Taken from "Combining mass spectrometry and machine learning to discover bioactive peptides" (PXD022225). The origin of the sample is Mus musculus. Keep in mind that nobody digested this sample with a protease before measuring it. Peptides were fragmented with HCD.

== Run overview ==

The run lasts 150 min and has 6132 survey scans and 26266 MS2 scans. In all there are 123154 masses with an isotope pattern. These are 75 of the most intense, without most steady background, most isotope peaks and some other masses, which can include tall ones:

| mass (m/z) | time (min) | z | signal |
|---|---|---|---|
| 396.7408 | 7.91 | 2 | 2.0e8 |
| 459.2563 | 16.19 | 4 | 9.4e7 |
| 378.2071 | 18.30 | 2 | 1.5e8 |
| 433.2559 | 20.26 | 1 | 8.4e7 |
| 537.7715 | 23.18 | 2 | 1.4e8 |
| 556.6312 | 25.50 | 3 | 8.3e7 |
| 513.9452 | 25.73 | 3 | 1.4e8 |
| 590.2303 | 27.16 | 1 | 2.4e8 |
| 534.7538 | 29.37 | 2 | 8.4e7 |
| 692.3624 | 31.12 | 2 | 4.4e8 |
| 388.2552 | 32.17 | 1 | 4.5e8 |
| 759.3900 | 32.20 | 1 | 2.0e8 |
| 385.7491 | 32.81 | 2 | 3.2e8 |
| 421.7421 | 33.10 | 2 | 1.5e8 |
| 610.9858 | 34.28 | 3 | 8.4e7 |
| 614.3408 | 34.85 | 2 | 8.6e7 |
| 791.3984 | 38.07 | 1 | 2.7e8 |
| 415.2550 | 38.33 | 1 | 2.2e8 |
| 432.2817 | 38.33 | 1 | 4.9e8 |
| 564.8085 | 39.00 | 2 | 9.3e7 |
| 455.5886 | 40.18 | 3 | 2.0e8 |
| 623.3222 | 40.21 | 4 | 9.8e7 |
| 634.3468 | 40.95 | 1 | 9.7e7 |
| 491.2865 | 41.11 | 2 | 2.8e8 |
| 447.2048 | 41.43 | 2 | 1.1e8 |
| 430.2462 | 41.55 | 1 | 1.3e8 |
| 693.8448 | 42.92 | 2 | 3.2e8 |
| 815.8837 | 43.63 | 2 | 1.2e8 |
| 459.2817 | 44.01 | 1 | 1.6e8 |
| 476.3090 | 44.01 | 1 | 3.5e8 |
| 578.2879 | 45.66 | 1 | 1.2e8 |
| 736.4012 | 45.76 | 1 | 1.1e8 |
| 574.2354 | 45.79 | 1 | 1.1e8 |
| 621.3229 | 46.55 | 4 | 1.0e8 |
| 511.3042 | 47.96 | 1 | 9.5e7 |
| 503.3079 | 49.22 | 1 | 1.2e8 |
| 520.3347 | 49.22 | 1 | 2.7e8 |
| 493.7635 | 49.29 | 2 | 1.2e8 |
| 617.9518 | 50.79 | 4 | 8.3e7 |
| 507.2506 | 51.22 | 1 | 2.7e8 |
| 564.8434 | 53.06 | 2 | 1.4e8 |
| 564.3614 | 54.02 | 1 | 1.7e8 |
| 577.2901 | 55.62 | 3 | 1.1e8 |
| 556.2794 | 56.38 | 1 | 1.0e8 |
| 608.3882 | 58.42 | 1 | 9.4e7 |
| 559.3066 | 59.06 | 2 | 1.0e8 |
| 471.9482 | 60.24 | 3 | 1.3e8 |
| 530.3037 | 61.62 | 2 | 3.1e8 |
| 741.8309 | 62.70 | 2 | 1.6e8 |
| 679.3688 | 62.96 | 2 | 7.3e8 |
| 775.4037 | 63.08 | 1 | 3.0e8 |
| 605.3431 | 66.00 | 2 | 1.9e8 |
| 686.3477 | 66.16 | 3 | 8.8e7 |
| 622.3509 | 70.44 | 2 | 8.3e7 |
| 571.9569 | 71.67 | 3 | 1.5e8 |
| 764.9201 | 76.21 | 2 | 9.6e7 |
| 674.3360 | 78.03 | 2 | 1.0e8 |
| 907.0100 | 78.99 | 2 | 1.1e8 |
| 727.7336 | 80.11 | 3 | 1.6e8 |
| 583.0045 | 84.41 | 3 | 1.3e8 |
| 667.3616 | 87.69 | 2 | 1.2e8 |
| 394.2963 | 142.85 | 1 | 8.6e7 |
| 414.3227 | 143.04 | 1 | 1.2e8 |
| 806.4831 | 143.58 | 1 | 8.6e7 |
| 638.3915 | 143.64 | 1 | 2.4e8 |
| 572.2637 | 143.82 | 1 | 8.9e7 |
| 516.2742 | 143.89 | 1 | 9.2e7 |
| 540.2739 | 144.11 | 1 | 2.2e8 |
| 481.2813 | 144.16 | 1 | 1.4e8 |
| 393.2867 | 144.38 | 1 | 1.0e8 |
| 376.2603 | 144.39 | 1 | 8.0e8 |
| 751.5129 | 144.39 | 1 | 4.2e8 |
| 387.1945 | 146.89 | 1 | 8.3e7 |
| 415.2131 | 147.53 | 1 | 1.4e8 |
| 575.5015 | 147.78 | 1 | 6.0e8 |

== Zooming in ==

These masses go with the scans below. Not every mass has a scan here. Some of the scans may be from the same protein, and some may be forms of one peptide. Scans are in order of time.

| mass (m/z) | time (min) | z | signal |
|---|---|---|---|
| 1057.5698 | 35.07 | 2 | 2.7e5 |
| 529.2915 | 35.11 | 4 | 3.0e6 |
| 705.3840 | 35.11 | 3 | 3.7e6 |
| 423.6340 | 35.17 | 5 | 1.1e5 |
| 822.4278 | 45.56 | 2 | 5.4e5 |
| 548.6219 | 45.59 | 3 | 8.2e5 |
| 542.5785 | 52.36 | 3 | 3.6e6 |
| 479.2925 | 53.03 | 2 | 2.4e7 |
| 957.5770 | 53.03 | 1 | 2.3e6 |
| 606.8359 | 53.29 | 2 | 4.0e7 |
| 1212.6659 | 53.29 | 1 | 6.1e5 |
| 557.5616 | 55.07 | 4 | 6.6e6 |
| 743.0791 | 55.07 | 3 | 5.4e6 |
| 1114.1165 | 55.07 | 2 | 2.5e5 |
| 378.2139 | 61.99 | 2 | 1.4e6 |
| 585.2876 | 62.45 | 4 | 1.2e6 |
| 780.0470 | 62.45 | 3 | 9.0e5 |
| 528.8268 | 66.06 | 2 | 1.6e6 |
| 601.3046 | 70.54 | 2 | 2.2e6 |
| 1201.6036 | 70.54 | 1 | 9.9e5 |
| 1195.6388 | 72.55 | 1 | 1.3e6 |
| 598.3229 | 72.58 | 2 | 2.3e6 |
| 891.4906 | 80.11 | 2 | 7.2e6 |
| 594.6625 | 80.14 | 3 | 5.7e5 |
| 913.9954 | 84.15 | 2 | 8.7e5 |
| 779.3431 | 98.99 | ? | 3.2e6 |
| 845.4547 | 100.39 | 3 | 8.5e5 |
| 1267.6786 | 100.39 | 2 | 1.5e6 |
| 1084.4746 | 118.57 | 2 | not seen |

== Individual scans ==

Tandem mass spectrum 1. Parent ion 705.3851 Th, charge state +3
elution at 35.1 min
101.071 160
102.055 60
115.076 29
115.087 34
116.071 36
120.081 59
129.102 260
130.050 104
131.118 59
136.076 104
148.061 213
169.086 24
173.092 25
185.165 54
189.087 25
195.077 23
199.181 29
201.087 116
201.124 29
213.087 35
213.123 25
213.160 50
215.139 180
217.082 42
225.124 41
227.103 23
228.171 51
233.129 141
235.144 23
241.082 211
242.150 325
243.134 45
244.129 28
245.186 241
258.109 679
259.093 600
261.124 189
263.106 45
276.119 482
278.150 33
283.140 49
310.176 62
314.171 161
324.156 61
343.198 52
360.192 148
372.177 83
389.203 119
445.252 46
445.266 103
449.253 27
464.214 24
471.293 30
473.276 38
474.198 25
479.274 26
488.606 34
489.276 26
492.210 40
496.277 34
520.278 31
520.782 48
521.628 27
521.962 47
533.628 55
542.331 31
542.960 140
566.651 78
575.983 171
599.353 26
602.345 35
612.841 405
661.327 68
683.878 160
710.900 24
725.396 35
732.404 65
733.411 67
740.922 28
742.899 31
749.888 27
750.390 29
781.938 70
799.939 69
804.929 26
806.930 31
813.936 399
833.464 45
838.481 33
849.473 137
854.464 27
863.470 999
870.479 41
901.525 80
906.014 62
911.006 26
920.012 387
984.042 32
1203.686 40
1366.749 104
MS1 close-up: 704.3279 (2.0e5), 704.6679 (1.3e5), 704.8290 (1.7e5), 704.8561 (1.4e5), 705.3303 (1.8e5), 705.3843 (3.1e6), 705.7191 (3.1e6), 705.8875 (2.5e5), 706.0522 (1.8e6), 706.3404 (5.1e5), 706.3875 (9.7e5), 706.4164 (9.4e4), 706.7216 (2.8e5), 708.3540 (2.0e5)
Ions assigned: 148.061 y1 +E | 276.119 y2 +Q | 389.203 y3 +I | 228.171 b2 +VK | 343.198 b3 +D | 471.293 b4 +K | 542.331 b5 +A | 599.353 b6 +G | 833.464 b8 +PH | 1203.686 b11 +KEI | 602.345 b11++ | 1366.749 b12 +Y | 683.878 b12++ | 732.404 b13++ +P | 813.936 b14++ +Y | 863.470 b15++ +V | 920.012 b16++ +I | 984.042 b17++ +Q | 130.050 y1-H2O | 258.109 y2-H2O | 259.093 y2-NH3 | 372.177 y3-NH3 | 749.888 y12-NH3++ | 804.929 b14-H2O++ | 854.464 b15-H2O++ | 911.006 b16-H2O++ | 185.165 int. VI-CO | 213.160 int. VI | 215.139 int. EI-CO | 225.124 int. EI-H2O | 233.129 int. YP-CO | 242.150 int. IQ | 243.134 int. EI | 244.129 int. KD | 261.124 int. YP | 360.192 int. PYV | 473.276 int. PYVI | 101.071 Imm-Q | 102.055 Imm-E | 136.076 Imm-Y | 750.390 y12-NH3++ isotope
Ranking:
1. VKDKAGPHKEIYPYVIQE | confident, 99%

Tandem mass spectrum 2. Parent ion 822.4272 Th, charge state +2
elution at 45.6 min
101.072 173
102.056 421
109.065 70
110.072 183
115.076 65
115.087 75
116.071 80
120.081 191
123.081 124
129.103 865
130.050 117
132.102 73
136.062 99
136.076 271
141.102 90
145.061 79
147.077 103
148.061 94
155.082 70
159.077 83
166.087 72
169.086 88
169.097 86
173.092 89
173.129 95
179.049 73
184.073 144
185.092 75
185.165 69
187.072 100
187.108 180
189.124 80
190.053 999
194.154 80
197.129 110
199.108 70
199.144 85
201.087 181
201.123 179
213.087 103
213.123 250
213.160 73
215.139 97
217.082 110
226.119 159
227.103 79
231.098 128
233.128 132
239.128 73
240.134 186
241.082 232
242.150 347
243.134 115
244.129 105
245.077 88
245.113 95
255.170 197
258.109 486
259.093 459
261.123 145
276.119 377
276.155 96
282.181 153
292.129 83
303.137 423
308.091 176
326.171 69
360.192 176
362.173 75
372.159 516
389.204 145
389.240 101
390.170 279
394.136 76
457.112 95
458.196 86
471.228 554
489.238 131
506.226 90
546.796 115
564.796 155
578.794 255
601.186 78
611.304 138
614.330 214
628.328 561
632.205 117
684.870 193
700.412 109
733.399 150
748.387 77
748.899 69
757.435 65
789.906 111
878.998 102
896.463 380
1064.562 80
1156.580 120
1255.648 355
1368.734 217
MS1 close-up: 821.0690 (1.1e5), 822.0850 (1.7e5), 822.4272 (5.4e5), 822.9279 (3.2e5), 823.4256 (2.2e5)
Compared with scan 1, the neutral mass is about 470.29 Da lighter. Recurring here: scan 1's y1, y2 and y3. Shifted by that mass, divided by the ion's charge: that scan's b11 to 733.399 (b7 here), b12 to 896.463 (b8 here), b14++ to 578.794 (b10++ here), b15++ to 628.328 (b11++ here), b16++ to 684.870 (b12++ here).
Ions assigned: 148.061 y1 +E | 276.119 y2 +Q | 389.204 y3 +I | 748.387 y6 +PYV | 226.119 b3 +AGP | 733.399 b7 | 896.463 b8 +Y | 1156.580 b10 +PY | 578.794 b10++ | 1255.648 b11 +V | 628.328 b11++ | 1368.734 b12 +I | 684.870 b12++ | 748.899 b13++ +Q | 130.050 y1-H2O | 258.109 y2-H2O | 259.093 y2-NH3 | 101.072 a2 | 360.192 int. PYV | 102.056 Imm-E | 110.072 Imm-H | 136.076 Imm-Y
Ranking:
1. AGPHKEIYPYVIQE | confident, 99%

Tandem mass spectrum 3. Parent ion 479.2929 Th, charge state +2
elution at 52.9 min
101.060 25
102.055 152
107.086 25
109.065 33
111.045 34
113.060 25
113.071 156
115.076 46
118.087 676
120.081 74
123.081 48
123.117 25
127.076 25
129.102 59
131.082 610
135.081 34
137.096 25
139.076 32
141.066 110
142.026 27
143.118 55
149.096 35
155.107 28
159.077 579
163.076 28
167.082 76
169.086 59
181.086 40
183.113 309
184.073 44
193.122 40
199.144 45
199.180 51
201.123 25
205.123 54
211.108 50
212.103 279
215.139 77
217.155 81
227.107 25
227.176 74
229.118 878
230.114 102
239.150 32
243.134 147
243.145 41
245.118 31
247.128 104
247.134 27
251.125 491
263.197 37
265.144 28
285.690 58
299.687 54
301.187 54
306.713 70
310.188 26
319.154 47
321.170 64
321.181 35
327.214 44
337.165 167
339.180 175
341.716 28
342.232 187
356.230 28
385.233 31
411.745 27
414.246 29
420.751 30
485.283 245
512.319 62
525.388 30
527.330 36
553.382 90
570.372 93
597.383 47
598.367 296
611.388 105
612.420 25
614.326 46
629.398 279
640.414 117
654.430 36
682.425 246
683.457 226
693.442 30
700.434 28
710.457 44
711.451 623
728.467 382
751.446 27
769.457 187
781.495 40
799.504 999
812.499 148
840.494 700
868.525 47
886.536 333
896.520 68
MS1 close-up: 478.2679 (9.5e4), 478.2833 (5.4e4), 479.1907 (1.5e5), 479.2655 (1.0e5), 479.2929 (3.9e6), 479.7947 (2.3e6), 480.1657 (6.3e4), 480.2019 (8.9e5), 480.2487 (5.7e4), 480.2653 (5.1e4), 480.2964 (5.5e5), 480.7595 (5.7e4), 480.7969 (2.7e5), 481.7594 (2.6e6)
Ions assigned: 118.087 y1 +V | 247.128 y2 +E | 629.398 y5 +RIL | 728.467 y6 +V | 799.504 y7 +A | 886.536 y8 +S | 159.077 b2 +AS | 230.114 b3 +A | 485.283 b5 +VR | 243.145 b5++ | 598.367 b6 +I | 299.687 b6++ | 711.451 b7 +L | 356.230 b7++ | 840.494 b8 +E | 420.751 b8++ | 229.118 y2-H2O | 611.388 y5-H2O | 710.457 y6-H2O | 781.495 y7-H2O | 868.525 y8-H2O | 141.066 b2-H2O | 212.103 b3-H2O | 693.442 b7-H2O | 411.745 b8-H2O++ | 131.082 a2 | 570.372 a6 | 683.457 a7 | 812.499 a8 | 199.180 int. IL-CO | 215.139 int. LE-CO | 227.176 int. IL | 243.134 int. LE | 327.214 int. AVR | 414.246 int. SAVR | 512.319 int. RILE | 102.055 Imm-E
Ranking:
1. ASAVRILEV | confident, 99%

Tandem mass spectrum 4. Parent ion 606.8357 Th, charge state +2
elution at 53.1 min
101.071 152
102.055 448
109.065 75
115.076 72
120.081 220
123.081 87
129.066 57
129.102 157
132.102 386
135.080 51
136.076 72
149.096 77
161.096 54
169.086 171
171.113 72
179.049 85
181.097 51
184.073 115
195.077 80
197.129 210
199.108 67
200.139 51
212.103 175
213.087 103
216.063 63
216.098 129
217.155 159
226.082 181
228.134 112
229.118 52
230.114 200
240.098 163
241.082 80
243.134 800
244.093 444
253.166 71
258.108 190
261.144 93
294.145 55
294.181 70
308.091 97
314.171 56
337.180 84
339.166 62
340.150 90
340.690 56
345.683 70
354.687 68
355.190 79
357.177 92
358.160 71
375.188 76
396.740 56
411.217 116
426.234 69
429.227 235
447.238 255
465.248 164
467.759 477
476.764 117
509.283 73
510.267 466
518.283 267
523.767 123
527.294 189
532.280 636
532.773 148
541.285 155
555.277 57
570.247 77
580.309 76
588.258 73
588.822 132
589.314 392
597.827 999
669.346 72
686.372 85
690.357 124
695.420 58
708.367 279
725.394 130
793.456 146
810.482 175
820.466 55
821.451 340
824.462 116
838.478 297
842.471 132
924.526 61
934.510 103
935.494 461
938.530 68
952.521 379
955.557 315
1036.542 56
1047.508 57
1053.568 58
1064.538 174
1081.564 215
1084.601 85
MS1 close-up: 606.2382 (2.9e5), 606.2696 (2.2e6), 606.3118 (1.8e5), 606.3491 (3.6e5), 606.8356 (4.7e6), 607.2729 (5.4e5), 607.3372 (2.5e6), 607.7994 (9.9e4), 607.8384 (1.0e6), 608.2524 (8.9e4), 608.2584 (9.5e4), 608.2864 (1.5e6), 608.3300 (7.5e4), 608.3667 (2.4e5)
Ions assigned: 132.102 y1 +L | 261.144 y2 +E | 375.188 y3 +N | 589.314 y5 +TL | 686.372 y6 +P | 842.471 y7 +R | 955.557 y8 +L | 1084.601 y9 +E | 258.108 b2 +QE | 527.294 b4 +LR | 725.394 b6 +PT | 838.478 b7 +L | 952.521 b8 +N | 476.764 b8++ | 1081.564 b9 +E | 541.285 b9++ | 243.134 y2-H2O | 357.177 y3-H2O | 358.160 y3-NH3 | 669.346 y6-NH3 | 824.462 y7-H2O | 938.530 y8-NH3 | 240.098 b2-H2O | 241.082 b2-NH3 | 509.283 b4-H2O | 510.267 b4-NH3 | 708.367 b6-NH3 | 354.687 b6-NH3++ | 820.466 b7-H2O | 821.451 b7-NH3 | 934.510 b8-H2O | 935.494 b8-NH3 | 467.759 b8-H2O++ | 1064.538 b9-NH3 | 532.280 b9-H2O++ | 532.773 b9-NH3++ | 101.071 a1 | 230.114 a2 | 810.482 a7 | 924.526 a8 | 1053.568 a9 | 597.827 precursor-H2O++ | 171.113 int. PT-CO | 181.097 int. PT-H2O | 199.108 int. PT | 200.139 int. LN-CO | 216.098 int. NE-CO | 226.082 int. NE-H2O | 228.134 int. LN | 244.093 int. NE | 426.234 int. PTLN | 555.277 int. PTLNE | 102.055 Imm-E
Ranking:
1. QELRPTLNEL | confident, 99%

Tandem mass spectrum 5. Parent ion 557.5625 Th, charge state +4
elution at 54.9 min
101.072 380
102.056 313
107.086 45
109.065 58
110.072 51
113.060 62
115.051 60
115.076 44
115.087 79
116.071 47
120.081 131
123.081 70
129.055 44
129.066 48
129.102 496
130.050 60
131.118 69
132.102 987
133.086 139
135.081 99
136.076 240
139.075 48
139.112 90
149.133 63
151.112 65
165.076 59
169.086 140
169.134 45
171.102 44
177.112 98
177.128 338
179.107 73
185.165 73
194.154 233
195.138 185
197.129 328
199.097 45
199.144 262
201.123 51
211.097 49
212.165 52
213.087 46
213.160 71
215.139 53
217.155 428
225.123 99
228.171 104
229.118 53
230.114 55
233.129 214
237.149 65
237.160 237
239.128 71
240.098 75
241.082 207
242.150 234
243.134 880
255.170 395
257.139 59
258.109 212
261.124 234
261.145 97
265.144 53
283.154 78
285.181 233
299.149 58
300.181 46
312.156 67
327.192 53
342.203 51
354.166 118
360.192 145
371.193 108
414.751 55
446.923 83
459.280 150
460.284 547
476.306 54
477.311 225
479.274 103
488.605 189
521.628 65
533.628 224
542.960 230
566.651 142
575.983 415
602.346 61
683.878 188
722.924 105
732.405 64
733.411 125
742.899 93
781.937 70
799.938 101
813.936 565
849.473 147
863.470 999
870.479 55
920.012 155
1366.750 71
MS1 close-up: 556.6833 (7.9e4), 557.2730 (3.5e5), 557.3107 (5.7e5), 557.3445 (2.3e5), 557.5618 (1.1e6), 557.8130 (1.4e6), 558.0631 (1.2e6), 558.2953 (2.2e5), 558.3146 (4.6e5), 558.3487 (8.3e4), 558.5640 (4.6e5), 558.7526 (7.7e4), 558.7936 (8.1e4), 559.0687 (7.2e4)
Against scan 1, this peptide measures about 113.09 Da heavier. The peaks in common include that scan's b2, b11++, b12, b12++, b13++, b14++, b15++ and b16++. Shifted by that mass: scan 1's y1 to 261.145 (y2 here).
Ions assigned: 132.102 y1 +L | 261.145 y2 +E | 228.171 b2 +VK | 300.181 b6++ | 602.346 b11++ | 1366.750 b12 +Y | 683.878 b12++ | 732.405 b13++ +P | 488.605 b13+++ | 813.936 b14++ +Y | 542.960 b14+++ | 863.470 b15++ +V | 575.983 b15+++ | 920.012 b16++ +I | 243.134 y2-H2O | 371.193 y3-H2O | 360.192 int. PYV | 101.072 Imm-Q | 102.056 Imm-E | 110.072 Imm-H | 136.076 Imm-Y
Ranking:
1. VKDKAGPHKEIYPYVIQEL | confident, 99%

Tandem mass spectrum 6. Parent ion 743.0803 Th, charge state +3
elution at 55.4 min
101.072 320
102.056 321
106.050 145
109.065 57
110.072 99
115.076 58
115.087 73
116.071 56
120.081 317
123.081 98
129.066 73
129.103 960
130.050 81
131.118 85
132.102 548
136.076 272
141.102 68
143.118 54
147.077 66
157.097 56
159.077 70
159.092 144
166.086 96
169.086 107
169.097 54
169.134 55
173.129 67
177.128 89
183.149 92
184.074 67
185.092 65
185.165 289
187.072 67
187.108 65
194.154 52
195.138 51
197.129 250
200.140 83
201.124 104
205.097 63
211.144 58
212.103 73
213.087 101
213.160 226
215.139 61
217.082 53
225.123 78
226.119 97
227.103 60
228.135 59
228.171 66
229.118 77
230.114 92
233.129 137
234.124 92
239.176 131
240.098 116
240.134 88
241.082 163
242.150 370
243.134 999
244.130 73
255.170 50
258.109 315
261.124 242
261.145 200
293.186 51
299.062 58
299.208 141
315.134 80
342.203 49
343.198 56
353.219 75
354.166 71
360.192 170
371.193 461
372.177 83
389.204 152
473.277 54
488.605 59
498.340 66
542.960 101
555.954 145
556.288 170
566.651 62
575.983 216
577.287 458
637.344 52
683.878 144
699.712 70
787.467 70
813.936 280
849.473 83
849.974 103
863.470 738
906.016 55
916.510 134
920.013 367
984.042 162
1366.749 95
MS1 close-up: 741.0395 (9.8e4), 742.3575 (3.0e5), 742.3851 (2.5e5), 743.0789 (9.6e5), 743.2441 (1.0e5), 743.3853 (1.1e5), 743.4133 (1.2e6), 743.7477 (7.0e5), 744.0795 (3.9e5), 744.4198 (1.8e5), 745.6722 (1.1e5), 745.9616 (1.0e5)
Same neutral mass as scan 5, in a different charge state. Recurring here: that scan's b2, b12, b12++, b14++, b15++, b16++, y1 and y2.
Ions assigned: 132.102 y1 +L | 261.145 y2 +E | 389.204 y3 +Q | 228.171 b2 +VK | 343.198 b3 +D | 1366.749 b12 | 683.878 b12++ | 813.936 b14++ +PY | 863.470 b15++ +V | 920.013 b16++ +I | 984.042 b17++ +Q | 243.134 y2-H2O | 371.193 y3-H2O | 372.177 y3-NH3 | 211.144 b2-NH3 | 226.119 int. AGP | 360.192 int. PYV | 473.277 int. PYVI | 101.072 Imm-Q | 102.056 Imm-E | 110.072 Imm-H | 136.076 Imm-Y
Ranking:
1. VKDKAGPHKEIYPYVIQEL | fairly confident, 90%

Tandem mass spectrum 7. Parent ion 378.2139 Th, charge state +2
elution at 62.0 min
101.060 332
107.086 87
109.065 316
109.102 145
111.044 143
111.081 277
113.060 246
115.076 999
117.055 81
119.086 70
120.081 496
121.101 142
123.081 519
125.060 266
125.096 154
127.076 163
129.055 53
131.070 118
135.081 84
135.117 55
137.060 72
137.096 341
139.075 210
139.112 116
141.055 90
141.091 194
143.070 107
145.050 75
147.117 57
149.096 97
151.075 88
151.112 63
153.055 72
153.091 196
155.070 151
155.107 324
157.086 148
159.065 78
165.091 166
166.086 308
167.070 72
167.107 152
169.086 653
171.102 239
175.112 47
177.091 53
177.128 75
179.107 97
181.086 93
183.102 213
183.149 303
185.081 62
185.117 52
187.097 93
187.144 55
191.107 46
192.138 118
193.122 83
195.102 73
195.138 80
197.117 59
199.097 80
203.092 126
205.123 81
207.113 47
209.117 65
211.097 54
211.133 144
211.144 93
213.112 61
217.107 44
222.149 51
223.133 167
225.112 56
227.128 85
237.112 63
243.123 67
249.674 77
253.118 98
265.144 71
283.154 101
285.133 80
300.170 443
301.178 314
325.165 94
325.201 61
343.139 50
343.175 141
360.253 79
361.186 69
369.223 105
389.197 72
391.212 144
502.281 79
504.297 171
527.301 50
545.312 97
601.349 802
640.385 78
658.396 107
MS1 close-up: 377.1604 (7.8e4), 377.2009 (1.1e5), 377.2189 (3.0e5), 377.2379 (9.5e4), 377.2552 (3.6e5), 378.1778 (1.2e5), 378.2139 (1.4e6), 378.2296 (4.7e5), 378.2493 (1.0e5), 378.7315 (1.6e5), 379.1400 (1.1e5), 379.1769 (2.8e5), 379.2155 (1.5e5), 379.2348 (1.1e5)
Ions assigned: none made
Ranking: none found

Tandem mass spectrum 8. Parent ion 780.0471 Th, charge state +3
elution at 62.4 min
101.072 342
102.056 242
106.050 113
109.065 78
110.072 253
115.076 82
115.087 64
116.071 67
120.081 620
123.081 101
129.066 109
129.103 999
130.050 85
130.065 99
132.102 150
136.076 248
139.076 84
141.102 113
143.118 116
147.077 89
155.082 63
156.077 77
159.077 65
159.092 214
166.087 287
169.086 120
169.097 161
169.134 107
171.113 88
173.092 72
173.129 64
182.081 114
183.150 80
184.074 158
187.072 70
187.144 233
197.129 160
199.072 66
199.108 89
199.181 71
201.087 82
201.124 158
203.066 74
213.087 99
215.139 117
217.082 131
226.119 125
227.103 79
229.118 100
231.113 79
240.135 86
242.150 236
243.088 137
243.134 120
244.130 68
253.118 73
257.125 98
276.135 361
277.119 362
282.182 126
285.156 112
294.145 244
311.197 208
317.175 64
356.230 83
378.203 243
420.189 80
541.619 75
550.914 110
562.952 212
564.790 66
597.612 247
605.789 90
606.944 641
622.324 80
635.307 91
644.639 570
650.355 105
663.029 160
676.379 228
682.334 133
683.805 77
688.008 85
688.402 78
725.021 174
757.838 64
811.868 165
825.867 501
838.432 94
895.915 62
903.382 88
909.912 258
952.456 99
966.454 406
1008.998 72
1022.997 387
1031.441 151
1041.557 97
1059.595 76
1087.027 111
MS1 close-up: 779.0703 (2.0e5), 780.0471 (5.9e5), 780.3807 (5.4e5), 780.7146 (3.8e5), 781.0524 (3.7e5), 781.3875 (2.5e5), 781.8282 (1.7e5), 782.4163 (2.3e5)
Ions assigned: 166.087 y1 +F | 294.145 y2 +Q | 688.402 y6 | 203.066 b2 +SD | 903.382 b8 | 1031.441 b9 +Q | 683.805 b12++ +PHT | 825.867 b14++ +FH | 909.912 b16++ +PA | 966.454 b17++ +L | 1022.997 b18++ +L | 1087.027 b19++ +Q | 276.135 y2-H2O | 277.119 y2-NH3 | 282.182 int. PAL | 101.072 Imm-Q | 102.056 Imm-E | 110.072 Imm-H | 120.081 Imm-F
Ranking:
1. SDQSERAEQPHTFHPALLQF | fairly confident, 90%

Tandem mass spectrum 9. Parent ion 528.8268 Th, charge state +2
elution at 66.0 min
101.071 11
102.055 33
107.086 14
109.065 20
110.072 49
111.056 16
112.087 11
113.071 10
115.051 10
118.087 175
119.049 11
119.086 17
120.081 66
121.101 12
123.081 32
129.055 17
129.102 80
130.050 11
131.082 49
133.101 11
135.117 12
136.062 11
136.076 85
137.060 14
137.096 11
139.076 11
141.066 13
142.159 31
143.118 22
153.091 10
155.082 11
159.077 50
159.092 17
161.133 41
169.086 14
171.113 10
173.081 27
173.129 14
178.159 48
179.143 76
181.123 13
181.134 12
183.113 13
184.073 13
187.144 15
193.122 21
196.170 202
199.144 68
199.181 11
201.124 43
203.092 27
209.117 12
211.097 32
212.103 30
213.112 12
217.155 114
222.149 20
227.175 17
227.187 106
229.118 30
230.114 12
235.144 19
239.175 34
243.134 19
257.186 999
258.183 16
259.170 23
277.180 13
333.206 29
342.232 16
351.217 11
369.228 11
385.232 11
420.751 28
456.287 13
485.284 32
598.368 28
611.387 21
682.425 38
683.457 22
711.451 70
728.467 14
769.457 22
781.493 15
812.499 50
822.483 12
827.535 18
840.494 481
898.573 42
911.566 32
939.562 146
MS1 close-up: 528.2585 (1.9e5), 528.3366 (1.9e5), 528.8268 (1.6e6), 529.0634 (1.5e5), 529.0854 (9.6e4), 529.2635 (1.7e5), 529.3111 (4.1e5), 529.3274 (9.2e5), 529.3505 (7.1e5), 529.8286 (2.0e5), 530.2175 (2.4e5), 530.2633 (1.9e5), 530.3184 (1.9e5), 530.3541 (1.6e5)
Relative to scan 3, the neutral mass is about 99.07 Da heavier. Shared peaks include scan 3's b2, b3, b5, b6, b7, b8, b8++ and y1. Shifted by that mass: that scan's y5 to 728.467 (y6 here), y6 to 827.535 (y7 here), y7 to 898.573 (y8 here).
Ions assigned: 118.087 y1 +V | 217.155 y2 +V | 728.467 y6 | 827.535 y7 +V | 898.573 y8 +A | 159.077 b2 +AS | 230.114 b3 +A | 485.284 b5 +VR | 598.368 b6 +I | 711.451 b7 +L | 840.494 b8 +E | 420.751 b8++ | 939.562 b9 +V | 199.144 y2-H2O | 141.066 b2-H2O | 212.103 b3-H2O | 822.483 b8-H2O | 131.082 a2 | 683.457 a7 | 812.499 a8 | 911.566 a9 | 102.055 Imm-E | 112.087 Imm-R-NH3
Ranking:
1. ASAVRILEVV | confident, 99%

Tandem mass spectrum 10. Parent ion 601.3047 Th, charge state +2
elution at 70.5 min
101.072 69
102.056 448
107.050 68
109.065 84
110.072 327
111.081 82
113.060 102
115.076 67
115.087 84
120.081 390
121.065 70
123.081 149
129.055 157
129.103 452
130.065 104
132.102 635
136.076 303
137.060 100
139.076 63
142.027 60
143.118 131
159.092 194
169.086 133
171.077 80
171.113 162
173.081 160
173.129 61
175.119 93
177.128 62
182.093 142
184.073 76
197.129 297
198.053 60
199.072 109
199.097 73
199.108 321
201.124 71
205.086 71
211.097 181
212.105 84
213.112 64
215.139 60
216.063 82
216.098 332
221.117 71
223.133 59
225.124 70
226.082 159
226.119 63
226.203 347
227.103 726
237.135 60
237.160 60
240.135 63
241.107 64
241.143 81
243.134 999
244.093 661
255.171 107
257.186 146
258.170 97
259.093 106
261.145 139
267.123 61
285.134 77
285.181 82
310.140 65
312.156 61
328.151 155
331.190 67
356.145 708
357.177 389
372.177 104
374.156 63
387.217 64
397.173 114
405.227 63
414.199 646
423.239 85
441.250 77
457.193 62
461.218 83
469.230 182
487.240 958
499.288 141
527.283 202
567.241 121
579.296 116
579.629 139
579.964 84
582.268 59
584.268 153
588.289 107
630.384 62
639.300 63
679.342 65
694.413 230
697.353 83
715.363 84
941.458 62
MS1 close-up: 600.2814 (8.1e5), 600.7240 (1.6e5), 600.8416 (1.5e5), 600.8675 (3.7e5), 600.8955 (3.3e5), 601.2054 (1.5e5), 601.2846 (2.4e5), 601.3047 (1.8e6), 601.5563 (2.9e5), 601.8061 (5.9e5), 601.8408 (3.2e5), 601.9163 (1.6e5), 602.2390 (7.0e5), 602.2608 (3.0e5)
Ions assigned: 132.102 y1 +L | 261.145 y2 +E | 487.240 y4 +PE | 588.289 y5 +T | 244.093 b2 +NE | 357.177 b3 +L | 414.199 b4 +G | 527.283 b5 +I | 715.363 b7 +ST | 941.458 b9 +PE | 243.134 y2-H2O | 372.177 y3-H2O | 469.230 y4-H2O | 226.082 b2-H2O | 397.173 b4-NH3 | 697.353 b7-H2O | 216.098 a2 | 499.288 a5 | 310.140 int. TPE-H2O | 328.151 int. TPE | 356.145 int. PEE | 457.193 int. TPEE | 102.056 Imm-E
Ranking:
1. NELGISTPEEL | confident, 99%

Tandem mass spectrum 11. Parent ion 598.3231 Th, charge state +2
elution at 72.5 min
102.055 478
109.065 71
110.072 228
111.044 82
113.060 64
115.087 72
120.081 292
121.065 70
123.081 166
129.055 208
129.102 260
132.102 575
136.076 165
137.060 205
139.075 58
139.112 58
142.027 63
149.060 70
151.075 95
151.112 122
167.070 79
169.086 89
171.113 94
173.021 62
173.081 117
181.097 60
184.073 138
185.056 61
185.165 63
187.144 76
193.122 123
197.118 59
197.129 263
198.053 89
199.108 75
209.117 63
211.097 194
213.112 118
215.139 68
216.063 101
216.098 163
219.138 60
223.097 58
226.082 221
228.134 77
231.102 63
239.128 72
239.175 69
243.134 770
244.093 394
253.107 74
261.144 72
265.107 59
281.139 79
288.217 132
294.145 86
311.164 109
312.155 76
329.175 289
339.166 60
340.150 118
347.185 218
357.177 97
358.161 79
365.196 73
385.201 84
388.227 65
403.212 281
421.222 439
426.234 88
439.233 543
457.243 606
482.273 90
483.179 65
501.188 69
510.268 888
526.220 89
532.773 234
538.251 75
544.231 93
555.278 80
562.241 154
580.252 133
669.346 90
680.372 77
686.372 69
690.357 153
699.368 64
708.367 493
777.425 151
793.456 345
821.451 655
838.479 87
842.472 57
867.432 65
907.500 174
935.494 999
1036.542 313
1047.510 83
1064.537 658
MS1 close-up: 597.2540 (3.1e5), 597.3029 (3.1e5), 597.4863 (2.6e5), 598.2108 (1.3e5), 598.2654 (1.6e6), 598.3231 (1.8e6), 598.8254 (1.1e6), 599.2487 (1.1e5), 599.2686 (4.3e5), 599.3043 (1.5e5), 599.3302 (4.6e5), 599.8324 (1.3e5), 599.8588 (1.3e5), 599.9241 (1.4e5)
Compared with scan 4, the neutral mass is about 17.03 Da lighter. Shared peaks include that scan's y1, y2, y6 and y7. Moved by the same mass: scan 4's b4 to 510.268, b6 to 708.367, b7 to 821.451, b8 to 935.494, b9 to 1064.537.
Ions assigned: 132.102 y1 +L | 261.144 y2 +E | 686.372 y6 | 842.472 y7 +R | 510.268 b4 | 708.367 b6 +PT | 821.451 b7 +L | 935.494 b8 +N | 1064.537 b9 +E | 532.773 b9++ | 243.134 y2-H2O | 357.177 y3-H2O | 358.161 y3-NH3 | 669.346 y6-NH3 | 690.357 b6-H2O | 1047.510 b9-NH3 | 482.273 a4 | 680.372 a6 | 793.456 a7 | 907.500 a8 | 1036.542 a9 | 426.234 int. PTLN | 555.278 int. PTLNE | 102.055 Imm-E
Ranking:
1. (pyro)-QELRPTLNEL | confident, 99%

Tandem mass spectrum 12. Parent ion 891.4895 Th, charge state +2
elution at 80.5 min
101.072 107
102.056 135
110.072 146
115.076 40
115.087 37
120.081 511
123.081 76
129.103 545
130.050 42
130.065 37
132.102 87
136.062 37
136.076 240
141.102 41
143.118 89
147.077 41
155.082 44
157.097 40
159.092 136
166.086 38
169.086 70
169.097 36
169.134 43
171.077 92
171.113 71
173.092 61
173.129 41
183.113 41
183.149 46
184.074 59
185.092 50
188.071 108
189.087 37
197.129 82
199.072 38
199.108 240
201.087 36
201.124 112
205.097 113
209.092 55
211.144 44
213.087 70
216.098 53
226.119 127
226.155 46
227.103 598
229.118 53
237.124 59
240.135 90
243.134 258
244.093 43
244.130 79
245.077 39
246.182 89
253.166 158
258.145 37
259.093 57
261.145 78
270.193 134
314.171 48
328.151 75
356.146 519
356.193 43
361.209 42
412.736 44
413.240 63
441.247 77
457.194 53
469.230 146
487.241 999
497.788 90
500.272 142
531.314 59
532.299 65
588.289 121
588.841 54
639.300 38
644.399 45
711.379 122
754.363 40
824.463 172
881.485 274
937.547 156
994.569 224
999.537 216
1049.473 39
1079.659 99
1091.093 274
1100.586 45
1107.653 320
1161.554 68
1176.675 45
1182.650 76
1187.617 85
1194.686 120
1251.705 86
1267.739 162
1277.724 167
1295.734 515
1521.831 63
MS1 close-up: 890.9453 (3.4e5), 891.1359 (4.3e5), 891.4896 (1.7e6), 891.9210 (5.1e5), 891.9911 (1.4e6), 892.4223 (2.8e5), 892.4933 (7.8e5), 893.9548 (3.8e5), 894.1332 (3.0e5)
Compared with scan 10, the neutral mass is about 580.37 Da heavier. The peaks in common include scan 10's y1, y2, y4 and y5. Shifted by that mass: scan 10's b2 to 824.463 (b7 here), b3 to 937.547 (b8 here), b4 to 994.569 (b9 here), b5 to 1107.653 (b10 here), b7 to 1295.734 (b12 here).
Ions assigned: 132.102 y1 +L | 261.145 y2 +E | 487.241 y4 +PE | 588.289 y5 +T | 270.193 b2 +LR | 824.463 b7 | 937.547 b8 +L | 994.569 b9 +G | 497.788 b9++ | 1107.653 b10 +I | 1194.686 b11 +S | 1295.734 b12 +T | 1521.831 b14 +PE | 243.134 y2-H2O | 469.230 y4-H2O | 253.166 b2-NH3 | 1176.675 b11-H2O | 588.841 b11-H2O++ | 1277.724 b12-H2O | 1079.659 a10 | 1267.739 a12 | 240.135 int. GIS-H2O | 258.145 int. GIS | 328.151 int. TPE | 356.146 int. PEE | 413.240 int. ELGI | 457.194 int. TPEE | 102.056 Imm-E
Ranking:
1. LRPTLNELGISTPEEL | confident, 99%

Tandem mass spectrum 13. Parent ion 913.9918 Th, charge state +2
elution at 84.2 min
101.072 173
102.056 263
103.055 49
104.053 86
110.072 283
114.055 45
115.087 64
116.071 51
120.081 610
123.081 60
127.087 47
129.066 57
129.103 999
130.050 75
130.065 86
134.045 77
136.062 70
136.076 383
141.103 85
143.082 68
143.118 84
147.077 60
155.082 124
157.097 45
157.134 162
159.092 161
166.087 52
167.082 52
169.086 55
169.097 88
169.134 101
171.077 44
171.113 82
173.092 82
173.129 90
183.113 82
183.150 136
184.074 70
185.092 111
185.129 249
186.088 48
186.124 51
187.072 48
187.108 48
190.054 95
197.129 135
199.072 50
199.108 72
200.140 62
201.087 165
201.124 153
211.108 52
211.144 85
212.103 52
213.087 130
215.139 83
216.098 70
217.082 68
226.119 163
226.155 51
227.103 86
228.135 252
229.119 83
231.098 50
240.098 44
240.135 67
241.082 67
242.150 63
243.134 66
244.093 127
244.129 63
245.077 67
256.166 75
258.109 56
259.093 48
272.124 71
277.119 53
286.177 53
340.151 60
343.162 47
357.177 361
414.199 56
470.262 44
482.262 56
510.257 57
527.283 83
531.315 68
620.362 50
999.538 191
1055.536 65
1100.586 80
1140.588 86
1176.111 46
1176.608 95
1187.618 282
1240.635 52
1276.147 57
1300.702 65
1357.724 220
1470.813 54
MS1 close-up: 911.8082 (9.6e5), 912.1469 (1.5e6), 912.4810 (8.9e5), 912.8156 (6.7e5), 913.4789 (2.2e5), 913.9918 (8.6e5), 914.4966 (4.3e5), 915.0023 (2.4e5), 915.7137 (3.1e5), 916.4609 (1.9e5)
Ions assigned: 531.315 y5 | 999.538 y9 | 1100.586 y10 +T | 1187.618 y11 +S | 1300.702 y12 +I | 1357.724 y13 +G | 1470.813 y14 +L | 228.135 b2 +LN | 357.177 b3 +E | 470.262 b4 +L | 527.283 b5 +G | 211.108 b2-NH3 | 340.151 b3-NH3 | 510.257 b5-NH3 | 200.140 a2 | 102.056 Imm-E
Ranking:
1. LNELGISTPEELGLDKV | confident, 99%

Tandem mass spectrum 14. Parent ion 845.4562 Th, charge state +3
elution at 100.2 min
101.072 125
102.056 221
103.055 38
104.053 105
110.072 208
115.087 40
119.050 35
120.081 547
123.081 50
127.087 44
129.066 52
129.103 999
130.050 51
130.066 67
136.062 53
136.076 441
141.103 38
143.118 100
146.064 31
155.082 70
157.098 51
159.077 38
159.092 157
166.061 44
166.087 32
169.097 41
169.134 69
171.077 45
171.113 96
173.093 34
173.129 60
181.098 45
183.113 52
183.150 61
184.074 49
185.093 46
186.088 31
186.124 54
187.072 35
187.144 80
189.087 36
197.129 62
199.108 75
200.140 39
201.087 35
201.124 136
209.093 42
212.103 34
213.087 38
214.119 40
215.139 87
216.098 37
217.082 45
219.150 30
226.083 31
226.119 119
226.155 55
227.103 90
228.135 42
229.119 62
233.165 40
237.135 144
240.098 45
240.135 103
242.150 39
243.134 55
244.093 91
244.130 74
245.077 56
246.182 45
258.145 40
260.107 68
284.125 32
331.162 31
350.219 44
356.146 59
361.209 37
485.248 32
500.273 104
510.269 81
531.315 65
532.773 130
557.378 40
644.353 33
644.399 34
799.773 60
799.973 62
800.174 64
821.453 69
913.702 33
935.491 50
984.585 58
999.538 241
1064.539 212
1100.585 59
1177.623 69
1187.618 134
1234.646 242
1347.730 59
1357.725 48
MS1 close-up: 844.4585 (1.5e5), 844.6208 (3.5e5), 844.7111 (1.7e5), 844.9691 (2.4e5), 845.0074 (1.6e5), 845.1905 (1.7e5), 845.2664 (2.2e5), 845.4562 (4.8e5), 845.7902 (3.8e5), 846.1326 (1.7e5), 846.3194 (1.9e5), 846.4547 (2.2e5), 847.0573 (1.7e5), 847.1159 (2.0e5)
Compared with scan 11, this peptide measures about 1338.72 Da heavier. Shared peaks include that scan's b4, b7, b8, b9 and b9++.
Ions assigned: 246.182 y2 +KV | 361.209 y3 +D | 531.315 y5 +GL | 644.399 y6 +L | 999.538 y9 +PEE | 500.273 y9++ | 1100.585 y10 +T | 1187.618 y11 +S | 1357.725 y13 +GI | 510.269 b4 | 821.453 b7 +PTL | 935.491 b8 +N | 1064.539 b9 +E | 532.773 b9++ | 1177.623 b10 +L | 1234.646 b11 +G | 1347.730 b12 +I | 213.087 a2 | 240.135 int. GIS-H2O | 258.145 int. GIS | 356.146 int. PEE | 101.072 Imm-Q | 102.056 Imm-E
Ranking:
1. (pyro)-QELRPTLNELGISTPEELGLDKV | confident, 99%

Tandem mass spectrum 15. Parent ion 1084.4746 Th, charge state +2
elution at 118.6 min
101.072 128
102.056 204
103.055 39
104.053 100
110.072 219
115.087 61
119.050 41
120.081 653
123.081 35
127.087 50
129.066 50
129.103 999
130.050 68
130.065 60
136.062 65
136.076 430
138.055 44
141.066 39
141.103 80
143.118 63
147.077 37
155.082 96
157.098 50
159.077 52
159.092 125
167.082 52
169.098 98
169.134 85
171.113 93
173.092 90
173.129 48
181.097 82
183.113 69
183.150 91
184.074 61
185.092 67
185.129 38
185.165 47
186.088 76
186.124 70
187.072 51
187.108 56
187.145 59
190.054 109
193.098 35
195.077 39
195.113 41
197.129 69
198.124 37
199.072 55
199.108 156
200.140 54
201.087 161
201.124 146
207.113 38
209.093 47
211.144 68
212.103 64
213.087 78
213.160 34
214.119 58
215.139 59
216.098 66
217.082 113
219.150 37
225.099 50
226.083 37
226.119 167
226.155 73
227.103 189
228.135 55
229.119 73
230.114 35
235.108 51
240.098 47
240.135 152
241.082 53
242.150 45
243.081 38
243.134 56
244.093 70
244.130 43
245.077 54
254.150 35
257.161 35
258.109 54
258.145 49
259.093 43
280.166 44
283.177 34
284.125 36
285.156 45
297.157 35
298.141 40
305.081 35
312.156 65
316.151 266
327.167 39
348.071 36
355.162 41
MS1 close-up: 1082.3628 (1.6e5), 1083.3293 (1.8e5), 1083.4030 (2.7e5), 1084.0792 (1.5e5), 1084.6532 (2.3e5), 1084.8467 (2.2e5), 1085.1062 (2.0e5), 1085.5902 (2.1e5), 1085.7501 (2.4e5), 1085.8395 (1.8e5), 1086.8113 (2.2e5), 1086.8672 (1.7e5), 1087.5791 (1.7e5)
Ions assigned: none made
Ranking: unknown

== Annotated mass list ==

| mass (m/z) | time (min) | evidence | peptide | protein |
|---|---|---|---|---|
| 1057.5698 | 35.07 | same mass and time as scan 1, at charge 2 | VKDKAGPHKEIYPYVIQE | Cox5a |
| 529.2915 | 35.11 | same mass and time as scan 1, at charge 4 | VKDKAGPHKEIYPYVIQE | Cox5a |
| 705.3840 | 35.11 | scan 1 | VKDKAGPHKEIYPYVIQE | Cox5a |
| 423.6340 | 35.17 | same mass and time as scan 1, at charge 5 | VKDKAGPHKEIYPYVIQE | Cox5a |
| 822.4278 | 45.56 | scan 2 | AGPHKEIYPYVIQE | Cox5a |
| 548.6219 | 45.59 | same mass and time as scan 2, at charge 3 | AGPHKEIYPYVIQE | Cox5a |
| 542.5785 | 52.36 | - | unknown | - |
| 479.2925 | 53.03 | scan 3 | ASAVRILEV | Cox5a |
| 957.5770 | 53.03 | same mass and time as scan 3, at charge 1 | ASAVRILEV | Cox5a |
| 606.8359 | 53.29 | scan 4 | QELRPTLNEL | Cox5a |
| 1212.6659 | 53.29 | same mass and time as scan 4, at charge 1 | QELRPTLNEL | Cox5a |
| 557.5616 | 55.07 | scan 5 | VKDKAGPHKEIYPYVIQEL | Cox5a |
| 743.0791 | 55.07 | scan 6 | VKDKAGPHKEIYPYVIQEL | Cox5a |
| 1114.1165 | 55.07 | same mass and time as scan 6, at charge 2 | VKDKAGPHKEIYPYVIQEL | Cox5a |
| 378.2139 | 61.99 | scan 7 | unknown | - |
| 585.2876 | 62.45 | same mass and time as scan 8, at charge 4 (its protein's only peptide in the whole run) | SDQSERAEQPHTFHPALLQF | Pyurf (rests on one peptide) |
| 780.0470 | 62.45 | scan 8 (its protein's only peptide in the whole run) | SDQSERAEQPHTFHPALLQF | Pyurf (rests on one peptide) |
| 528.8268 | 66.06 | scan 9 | ASAVRILEVV | Cox5a |
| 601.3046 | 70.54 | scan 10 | NELGISTPEEL | Cox5a |
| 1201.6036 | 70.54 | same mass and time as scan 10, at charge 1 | NELGISTPEEL | Cox5a |
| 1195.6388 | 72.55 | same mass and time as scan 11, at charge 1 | (pyro)-QELRPTLNEL | Cox5a |
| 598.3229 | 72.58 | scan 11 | (pyro)-QELRPTLNEL | Cox5a |
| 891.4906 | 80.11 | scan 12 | LRPTLNELGISTPEEL | Cox5a |
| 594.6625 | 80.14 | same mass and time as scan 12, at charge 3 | LRPTLNELGISTPEEL | Cox5a |
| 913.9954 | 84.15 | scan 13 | LNELGISTPEELGLDKV | Cox5a |
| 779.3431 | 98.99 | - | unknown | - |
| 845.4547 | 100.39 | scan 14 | (pyro)-QELRPTLNELGISTPEELGLDKV | Cox5a |
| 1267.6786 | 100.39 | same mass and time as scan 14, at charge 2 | (pyro)-QELRPTLNELGISTPEELGLDKV | Cox5a |
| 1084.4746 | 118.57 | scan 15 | unknown | - |

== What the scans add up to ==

- Scans 1, 2, 3, 4, 5, 6, 9, 10, 11, 12, 13 and 14: 10 peptides of Cytochrome c oxidase subunit 5A, mitochondrial (Cox5a, P12787). These scans cover residues 99-146 of its 146 residues.